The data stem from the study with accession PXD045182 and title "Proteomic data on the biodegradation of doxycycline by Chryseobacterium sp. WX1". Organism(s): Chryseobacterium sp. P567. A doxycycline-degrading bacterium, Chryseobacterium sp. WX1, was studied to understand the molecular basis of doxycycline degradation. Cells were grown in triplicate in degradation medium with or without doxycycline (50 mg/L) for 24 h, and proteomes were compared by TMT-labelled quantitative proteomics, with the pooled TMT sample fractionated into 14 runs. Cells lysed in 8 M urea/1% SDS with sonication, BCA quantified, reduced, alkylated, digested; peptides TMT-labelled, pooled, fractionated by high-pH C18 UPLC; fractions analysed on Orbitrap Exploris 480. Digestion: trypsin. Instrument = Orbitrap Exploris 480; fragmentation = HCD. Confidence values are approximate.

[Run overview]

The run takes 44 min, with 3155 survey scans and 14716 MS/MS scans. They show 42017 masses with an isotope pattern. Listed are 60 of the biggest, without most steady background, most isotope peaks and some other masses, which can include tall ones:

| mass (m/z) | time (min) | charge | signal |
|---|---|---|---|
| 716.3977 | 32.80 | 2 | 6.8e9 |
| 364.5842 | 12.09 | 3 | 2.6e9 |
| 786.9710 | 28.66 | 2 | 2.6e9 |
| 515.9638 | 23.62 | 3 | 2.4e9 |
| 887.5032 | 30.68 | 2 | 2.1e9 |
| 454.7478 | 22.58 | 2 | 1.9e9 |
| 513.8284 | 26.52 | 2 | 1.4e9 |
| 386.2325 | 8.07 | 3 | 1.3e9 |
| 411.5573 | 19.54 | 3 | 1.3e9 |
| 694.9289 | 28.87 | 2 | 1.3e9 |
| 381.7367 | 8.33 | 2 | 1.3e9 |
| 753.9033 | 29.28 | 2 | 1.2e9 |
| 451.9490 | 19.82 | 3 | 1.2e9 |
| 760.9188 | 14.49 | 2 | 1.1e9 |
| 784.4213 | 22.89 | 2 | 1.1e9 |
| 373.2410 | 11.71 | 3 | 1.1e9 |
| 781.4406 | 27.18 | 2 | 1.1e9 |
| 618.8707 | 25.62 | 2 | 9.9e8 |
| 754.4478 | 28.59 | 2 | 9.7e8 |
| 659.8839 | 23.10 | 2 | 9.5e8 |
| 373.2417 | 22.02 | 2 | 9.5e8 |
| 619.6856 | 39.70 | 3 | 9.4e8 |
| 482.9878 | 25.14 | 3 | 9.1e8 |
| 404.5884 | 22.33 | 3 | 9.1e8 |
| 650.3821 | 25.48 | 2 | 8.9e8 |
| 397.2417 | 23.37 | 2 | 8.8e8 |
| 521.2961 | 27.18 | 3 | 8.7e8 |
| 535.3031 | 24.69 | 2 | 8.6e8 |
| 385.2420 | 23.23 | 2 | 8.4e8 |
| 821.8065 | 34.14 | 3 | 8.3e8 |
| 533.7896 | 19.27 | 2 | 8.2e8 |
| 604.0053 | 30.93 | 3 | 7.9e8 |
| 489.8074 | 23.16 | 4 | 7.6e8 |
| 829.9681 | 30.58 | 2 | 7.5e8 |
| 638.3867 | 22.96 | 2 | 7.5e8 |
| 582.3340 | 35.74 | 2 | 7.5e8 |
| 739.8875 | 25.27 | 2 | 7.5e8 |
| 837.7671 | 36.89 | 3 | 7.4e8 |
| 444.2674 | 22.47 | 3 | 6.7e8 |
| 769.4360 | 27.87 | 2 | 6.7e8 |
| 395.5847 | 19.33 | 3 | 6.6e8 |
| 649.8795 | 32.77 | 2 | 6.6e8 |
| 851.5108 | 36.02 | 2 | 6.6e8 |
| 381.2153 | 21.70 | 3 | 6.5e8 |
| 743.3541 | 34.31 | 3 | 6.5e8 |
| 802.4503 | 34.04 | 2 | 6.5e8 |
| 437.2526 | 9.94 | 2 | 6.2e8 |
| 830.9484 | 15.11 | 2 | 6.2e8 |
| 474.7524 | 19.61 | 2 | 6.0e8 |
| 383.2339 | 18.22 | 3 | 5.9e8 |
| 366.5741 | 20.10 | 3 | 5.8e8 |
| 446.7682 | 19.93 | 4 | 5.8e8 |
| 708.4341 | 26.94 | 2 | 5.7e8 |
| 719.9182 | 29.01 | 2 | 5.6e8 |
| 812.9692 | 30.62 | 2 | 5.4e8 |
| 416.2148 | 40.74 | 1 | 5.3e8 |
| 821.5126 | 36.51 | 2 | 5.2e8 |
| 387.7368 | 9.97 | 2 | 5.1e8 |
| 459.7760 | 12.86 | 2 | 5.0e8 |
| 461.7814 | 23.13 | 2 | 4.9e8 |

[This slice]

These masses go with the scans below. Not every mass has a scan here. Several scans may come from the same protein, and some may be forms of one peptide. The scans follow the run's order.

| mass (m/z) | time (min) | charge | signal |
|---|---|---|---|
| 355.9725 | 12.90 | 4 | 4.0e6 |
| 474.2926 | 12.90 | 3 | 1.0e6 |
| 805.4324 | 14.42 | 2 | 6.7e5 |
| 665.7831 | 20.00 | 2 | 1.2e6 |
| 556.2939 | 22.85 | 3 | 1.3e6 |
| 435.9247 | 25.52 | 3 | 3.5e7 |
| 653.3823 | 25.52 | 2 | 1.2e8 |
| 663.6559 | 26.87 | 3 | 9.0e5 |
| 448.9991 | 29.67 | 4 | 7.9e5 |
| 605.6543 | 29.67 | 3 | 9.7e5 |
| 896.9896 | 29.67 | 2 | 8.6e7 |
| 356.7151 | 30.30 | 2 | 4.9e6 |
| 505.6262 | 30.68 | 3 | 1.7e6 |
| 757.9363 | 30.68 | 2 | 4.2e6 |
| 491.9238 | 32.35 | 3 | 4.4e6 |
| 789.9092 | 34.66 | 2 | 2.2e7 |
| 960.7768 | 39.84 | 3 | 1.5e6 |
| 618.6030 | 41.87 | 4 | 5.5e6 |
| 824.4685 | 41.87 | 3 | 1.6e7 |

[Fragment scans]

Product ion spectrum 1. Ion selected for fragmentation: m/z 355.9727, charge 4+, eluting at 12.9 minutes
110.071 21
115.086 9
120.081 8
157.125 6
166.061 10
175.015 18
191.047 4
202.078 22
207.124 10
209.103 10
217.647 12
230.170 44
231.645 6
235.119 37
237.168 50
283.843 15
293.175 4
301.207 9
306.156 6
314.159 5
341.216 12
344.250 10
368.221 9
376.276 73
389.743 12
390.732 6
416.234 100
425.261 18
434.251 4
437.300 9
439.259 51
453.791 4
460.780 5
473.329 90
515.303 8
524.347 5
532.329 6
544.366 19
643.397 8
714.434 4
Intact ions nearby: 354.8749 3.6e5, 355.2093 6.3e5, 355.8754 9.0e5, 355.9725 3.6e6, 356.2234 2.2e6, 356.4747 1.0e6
Peaks accounted for: 376.276 = y1 +K[+229.1629]; 473.329 = y2 +P; 237.168 = y2 2+; 544.366 = y3 +A; 341.216 = y4 2+ +H; 389.743 = y5 2+ +P; 643.397 = b4; 439.259 = b6 2+ +PH; 293.175 = b6 3+; 207.124 = internal PH-CO; 209.103 = internal HA; 235.119 = internal PH; 306.156 = internal PHA; 110.071 = imm. H; 230.170 = whole tag
Suggested sequence: ADVK[+229.1629]PHAPK[+229.1629] (0.99)

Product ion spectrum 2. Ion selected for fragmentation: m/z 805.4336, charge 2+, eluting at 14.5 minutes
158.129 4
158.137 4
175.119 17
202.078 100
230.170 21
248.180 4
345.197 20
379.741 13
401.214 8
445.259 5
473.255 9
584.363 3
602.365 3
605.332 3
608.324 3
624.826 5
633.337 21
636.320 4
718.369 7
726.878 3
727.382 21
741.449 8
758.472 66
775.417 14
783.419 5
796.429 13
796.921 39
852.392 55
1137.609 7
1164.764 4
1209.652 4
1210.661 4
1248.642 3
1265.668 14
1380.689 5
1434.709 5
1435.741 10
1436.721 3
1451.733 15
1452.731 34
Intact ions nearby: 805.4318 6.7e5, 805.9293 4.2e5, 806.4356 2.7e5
Peaks accounted for: 175.119 = y1 +R; 401.214 = y3 +PE; 758.472 = y4 +K[+229.1629]; 379.741 = y4 2+; 1137.609 = y7 +YTD; 1265.668 = y8 +Q; 633.337 = y8 2+; 345.197 = b1 +[+229.1629]-D; 473.255 = b2 +Q; 636.320 = b3 +Y; 852.392 = b5 +TD; 1209.652 = b6 +K[+229.1629]; 605.332 = b6 2+; 1435.741 = b8 +PE; 741.449 = y4-NH3; 1248.642 = y8-NH3; 624.826 = y8-NH3 2+; 445.259 = a2; 608.324 = a3; 796.429 = parent-H2O 2+; 796.921 = parent-NH3 2+; 584.363 = internal K[+229.1629]PE; 230.170 = whole tag; 1210.661 = b6 isotope
Suggested sequence: [+229.1629]-DQYTDK[+229.1629]PER (0.99)

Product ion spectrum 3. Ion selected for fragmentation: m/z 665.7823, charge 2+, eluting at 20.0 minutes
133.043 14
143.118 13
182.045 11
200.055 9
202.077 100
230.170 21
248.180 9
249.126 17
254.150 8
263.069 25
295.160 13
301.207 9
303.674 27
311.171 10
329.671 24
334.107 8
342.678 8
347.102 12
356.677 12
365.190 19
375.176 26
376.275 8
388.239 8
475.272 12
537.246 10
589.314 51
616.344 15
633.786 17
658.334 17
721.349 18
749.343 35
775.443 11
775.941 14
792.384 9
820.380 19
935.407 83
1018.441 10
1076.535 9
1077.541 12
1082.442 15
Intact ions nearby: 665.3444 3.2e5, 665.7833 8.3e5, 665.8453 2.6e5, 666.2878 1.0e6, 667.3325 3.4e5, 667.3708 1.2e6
Peaks accounted for: 249.126 = y2 +MV; 301.207 = b1 +[+229.1629]-A; 388.239 = b2 +S; 475.272 = b3 +S; 589.314 = b4 +N; 749.343 = b5 +C[+57.0215]; 820.380 = b6 +A; 935.407 = b7 +D; 1082.442 = b8 +M[+15.9949]; 1018.441 = b8-CH4SO; 721.349 = a5; 792.384 = a6; 633.786 = parent-CH4SO 2+; 334.107 = internal ADM[+15.9949]; 347.102 = internal C[+57.0215]AD; 133.043 = imm. C(cam); 230.170 = whole tag
Suggested sequence: [+229.1629]-ASSNC[+57.0215]ADM[+15.9949]MV (0.99)

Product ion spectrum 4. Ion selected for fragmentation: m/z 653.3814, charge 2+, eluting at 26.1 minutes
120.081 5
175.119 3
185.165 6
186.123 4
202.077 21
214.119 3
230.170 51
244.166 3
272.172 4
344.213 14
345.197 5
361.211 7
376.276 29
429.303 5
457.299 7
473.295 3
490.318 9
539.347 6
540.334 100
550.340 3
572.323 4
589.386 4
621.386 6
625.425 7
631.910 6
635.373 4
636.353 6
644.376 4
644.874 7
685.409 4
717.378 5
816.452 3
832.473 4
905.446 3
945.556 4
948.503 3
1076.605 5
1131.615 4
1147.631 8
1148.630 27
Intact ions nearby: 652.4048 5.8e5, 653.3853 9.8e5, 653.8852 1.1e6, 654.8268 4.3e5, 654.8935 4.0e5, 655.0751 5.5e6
Peaks accounted for: 376.276 = y1 +K[+229.1629]; 490.318 = y2 +N; 589.386 = y3 +V; 832.473 = y5 +NE; 945.556 = y6 +L; 361.211 = b1 +[+229.1629]-M; 717.378 = b4 +LNE; 816.452 = b5 +V; 473.295 = y2-NH3; 644.376 = parent-H2O 2+; 644.874 = parent-NH3 2+; 230.170 = whole tag
Suggested sequence: [+229.1629]-MLNEVNK[+229.1629] (0.95)

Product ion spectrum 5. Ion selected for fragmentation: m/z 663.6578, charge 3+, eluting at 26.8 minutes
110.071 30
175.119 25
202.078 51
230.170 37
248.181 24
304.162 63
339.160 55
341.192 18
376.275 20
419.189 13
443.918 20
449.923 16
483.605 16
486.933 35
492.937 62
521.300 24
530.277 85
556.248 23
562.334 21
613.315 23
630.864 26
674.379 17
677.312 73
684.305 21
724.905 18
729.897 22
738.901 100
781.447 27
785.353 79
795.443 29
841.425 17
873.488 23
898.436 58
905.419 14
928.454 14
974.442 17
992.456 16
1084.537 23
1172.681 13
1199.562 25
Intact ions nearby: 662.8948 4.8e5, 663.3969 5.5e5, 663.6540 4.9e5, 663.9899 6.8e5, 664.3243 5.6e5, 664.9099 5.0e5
Peaks accounted for: 175.119 = y1 +R; 304.162 = y2 +E; 419.189 = y3 +D; 556.248 = y4 +H; 684.305 = y5 +Q; 785.353 = y6 +T; 898.436 = y7 +I; 1084.537 = y9 +SV; 1199.562 = y10 +D; 530.277 = b3 +[+229.1629]-DAN; 677.312 = b4 +M[+15.9949]; 905.419 = b6 +ID; 992.456 = b7 +S; 613.315 = b4-CH4SO; 841.425 = b6-CH4SO; 928.454 = b7-CH4SO; 974.442 = b7-H2O; 110.071 = imm. H; 230.170 = whole tag
Suggested sequence: [+229.1629]-DANM[+15.9949]IDSVITQHDER (0.99)

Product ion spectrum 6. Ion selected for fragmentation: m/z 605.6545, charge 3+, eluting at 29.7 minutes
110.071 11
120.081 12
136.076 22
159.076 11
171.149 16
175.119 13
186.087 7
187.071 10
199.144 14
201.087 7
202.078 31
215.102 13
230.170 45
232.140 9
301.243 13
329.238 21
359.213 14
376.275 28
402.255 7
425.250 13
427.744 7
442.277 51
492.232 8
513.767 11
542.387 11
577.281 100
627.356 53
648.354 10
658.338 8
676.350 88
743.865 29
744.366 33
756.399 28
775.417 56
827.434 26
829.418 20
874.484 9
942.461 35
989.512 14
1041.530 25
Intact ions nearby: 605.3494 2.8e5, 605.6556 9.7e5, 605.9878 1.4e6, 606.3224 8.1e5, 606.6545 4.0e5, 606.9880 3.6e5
Peaks accounted for: none
Suggested sequence: none found

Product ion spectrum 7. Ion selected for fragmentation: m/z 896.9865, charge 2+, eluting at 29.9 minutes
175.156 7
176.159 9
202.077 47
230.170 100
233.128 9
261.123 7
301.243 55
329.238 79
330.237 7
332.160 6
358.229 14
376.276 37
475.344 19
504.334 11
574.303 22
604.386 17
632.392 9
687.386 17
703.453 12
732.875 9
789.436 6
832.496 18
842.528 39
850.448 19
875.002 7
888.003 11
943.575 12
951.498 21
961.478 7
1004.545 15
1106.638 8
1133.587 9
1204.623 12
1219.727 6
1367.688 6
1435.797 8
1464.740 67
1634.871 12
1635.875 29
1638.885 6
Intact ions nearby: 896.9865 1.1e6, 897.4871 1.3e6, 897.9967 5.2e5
Peaks accounted for: 376.276 = y1 +K[+229.1629]; 475.344 = y2 +V; 604.386 = y3 +E; 703.453 = y4 +V; 832.496 = y5 +E; 1004.545 = y7 +GD; 1133.587 = y8 +E; 1204.623 = y9 +A; 1367.688 = y10 +Y; 1464.740 = y11 +P; 732.875 = y11 2+; 329.238 = b1 +[+229.1629]-V; 789.436 = b5; 961.478 = b7 +GD; 301.243 = a1; 233.128 = internal PY-CO; 261.123 = internal PY; 332.160 = internal PYA; 230.170 = whole tag
Suggested sequence: [+229.1629]-VPYAEGDEVEVK[+229.1629] (0.99)

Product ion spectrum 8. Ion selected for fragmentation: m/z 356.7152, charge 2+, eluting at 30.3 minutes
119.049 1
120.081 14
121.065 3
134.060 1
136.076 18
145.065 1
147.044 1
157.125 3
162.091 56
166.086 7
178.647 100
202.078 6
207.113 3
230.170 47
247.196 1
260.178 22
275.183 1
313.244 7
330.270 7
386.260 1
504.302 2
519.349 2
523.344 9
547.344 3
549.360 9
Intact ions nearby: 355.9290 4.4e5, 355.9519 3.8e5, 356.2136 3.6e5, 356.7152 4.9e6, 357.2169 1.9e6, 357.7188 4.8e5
Peaks accounted for: none
Suggested sequence: unidentified

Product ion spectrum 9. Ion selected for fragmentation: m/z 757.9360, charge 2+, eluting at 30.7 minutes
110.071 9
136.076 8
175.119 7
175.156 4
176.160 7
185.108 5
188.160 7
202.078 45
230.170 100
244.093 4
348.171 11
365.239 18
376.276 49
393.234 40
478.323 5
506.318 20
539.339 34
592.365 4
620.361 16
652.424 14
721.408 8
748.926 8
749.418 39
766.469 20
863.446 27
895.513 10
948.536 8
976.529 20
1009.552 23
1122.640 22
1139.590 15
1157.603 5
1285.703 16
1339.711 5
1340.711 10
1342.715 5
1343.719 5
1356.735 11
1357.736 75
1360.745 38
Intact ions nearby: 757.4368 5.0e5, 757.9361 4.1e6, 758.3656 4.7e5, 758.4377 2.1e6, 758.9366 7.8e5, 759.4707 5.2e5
Peaks accounted for: 376.276 = y1 +K[+229.1629]; 539.339 = y2 +Y; 652.424 = y3 +L; 766.469 = y4 +N; 895.513 = y5 +E; 1009.552 = y6 +N; 1122.640 = y7 +L; 393.234 = b1 +[+229.1629]-Y; 506.318 = b2 +L; 620.361 = b3 +N; 863.446 = b5 +EN; 976.529 = b6 +L; 1139.590 = b7 +Y; 365.239 = a1; 478.323 = a2; 592.365 = a3; 948.536 = a6; 748.926 = parent-H2O 2+; 244.093 = internal NE; 136.076 = imm. Y; 230.170 = whole tag
Suggested sequence: [+229.1629]-YLNENLYK[+229.1629] (0.99)

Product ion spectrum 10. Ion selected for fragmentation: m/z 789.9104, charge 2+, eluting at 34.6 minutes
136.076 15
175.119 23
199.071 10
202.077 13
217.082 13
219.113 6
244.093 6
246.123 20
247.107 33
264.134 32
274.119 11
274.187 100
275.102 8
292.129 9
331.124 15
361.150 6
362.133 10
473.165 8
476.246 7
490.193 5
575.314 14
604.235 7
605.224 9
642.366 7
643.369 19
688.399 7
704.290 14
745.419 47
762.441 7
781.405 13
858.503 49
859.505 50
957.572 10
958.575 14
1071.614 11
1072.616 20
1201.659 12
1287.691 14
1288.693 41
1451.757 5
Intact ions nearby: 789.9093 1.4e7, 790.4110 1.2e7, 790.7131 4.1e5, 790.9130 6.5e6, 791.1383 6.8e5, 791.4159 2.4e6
Peaks accounted for: 175.119 = y1 +R; 274.187 = y2 +V; 476.246 = y4 +SD; 575.314 = y5 +V; 688.399 = y6 +I; 745.419 = y7 +G; 858.503 = y8 +L; 957.572 = y9 +V; 1071.614 = y10 +N; 1287.691 = y12 +SE; 292.129 = b2 +QY; 274.119 = b2-H2O; 275.102 = b2-NH3; 361.150 = b3-H2O; 362.133 = b3-NH3; 490.193 = b4-H2O; 604.235 = b5-H2O; 605.224 = b5-NH3; 704.290 = b6-NH3; 264.134 = a2; 199.071 = internal SE-H2O; 217.082 = internal SE; 244.093 = internal EN; 331.124 = internal SEN; 136.076 = imm. Y; 859.505 = y8 isotope
Suggested sequence: QYSENVLGIVSDVR (0.99)

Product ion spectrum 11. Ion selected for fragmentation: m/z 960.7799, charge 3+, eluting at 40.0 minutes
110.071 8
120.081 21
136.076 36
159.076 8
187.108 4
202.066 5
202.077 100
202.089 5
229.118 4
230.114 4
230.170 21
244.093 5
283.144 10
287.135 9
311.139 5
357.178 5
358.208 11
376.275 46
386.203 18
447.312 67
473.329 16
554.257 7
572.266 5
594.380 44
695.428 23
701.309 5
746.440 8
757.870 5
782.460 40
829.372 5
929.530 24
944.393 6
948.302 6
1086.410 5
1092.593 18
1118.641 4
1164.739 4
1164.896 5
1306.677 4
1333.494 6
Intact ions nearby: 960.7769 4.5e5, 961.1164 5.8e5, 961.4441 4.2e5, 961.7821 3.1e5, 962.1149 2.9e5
Peaks accounted for: none
Suggested sequence: not identified

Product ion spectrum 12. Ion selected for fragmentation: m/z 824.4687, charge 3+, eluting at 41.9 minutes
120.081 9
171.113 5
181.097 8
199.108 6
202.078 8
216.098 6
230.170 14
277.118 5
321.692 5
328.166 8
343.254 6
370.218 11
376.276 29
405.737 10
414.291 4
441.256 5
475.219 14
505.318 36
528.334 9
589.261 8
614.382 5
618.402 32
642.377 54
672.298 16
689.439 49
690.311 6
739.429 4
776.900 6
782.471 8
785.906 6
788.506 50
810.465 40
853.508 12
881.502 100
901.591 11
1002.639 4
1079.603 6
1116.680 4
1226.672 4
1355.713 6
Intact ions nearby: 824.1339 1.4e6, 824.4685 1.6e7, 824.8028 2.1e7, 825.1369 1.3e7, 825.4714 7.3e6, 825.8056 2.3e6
Peaks accounted for: 376.276 = y1 +K[+229.1629]; 505.318 = y2 +E; 618.402 = y3 +L; 689.439 = y4 +A; 788.506 = y5 +V; 901.591 = y6 +I; 1002.639 = y7 +T; 1116.680 = y8 +N; 343.254 = b1 +[+229.1629]-I; 414.291 = b2 +A; 528.334 = b3 +N; 642.377 = b4 +N; 739.429 = b5 +P; 810.465 = b6 +A; 881.502 = b7 +A; 1079.603 = b9 +PT; 1226.672 = b10 +F; 1355.713 = b11 +E; 614.382 = a4; 782.471 = a6; 853.508 = a7; 171.113 = internal VA; 181.097 = internal PT-H2O; 199.108 = internal PT; 216.098 = internal NT; 277.118 = internal FE; 475.219 = internal PTFE; 589.261 = internal PTFEN; 690.311 = internal PTFENT; 120.081 = imm. F; 230.170 = whole tag
Suggested sequence: [+229.1629]-IANNPAAPTFENTIVALEK[+229.1629] (0.99)

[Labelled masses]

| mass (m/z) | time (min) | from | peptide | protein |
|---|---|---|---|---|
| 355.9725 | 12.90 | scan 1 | ADVK[+229.1629]PHAPK[+229.1629] | pnp |
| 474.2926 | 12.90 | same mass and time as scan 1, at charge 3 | ADVK[+229.1629]PHAPK[+229.1629] | pnp |
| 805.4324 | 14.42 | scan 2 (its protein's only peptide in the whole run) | [+229.1629]-DQYTDK[+229.1629]PER | era (rests on one peptide) |
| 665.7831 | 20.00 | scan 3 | [+229.1629]-ASSNC[+57.0215]ADM[+15.9949]MV | DUF458 domain-containing protein (A0A411DPP8) |
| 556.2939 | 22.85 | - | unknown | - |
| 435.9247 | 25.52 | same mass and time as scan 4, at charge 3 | [+229.1629]-MLNEVNK[+229.1629] | DUF458 domain-containing protein (A0A411DPP8) |
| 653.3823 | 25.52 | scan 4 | [+229.1629]-MLNEVNK[+229.1629] | DUF458 domain-containing protein (A0A411DPP8) |
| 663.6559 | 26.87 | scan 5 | [+229.1629]-DANM[+15.9949]IDSVITQHDER | pnp |
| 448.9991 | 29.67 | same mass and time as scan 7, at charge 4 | [+229.1629]-VPYAEGDEVEVK[+229.1629] | pnp |
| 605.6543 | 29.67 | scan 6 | unknown | - |
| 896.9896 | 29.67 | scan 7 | [+229.1629]-VPYAEGDEVEVK[+229.1629] | pnp |
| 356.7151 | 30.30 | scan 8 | unknown | - |
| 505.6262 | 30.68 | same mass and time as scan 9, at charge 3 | [+229.1629]-YLNENLYK[+229.1629] | a variant or close relative of M3 family peptidase (A0A411DPH5) |
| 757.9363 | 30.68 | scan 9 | [+229.1629]-YLNENLYK[+229.1629] | a variant or close relative of M3 family peptidase (A0A411DPH5) |
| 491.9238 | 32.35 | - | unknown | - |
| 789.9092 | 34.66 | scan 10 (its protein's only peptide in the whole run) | QYSENVLGIVSDVR | SDR family oxidoreductase (A0A411DIK6) (rests on one peptide) |
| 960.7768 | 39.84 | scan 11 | unknown | - |
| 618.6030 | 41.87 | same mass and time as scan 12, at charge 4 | [+229.1629]-IANNPAAPTFENTIVALEK[+229.1629] | M3 family peptidase (A0A411DPH5) |
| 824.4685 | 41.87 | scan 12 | [+229.1629]-IANNPAAPTFENTIVALEK[+229.1629] | M3 family peptidase (A0A411DPH5) |

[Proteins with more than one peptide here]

- Scans 1, 5 and 7: 3 peptides of Polyribonucleotide nucleotidyltransferase (pnp, A0A411DQJ8, Chryseobacterium indologenes). These scans cover residues 369-383, 554-562 and 673-684 of its 751 residues.
- Scans 3 and 4: 2 peptides of DUF458 domain-containing protein (EU348_14575, A0A411DPP8, Chryseobacterium indologenes). These scans cover residues 87-93 and 152-161 of its 161 residues.
- Scans 9 and 12: 2 peptides of M3 family peptidase (EU348_13950, A0A411DPH5, Chryseobacterium indologenes) or of its close relatives.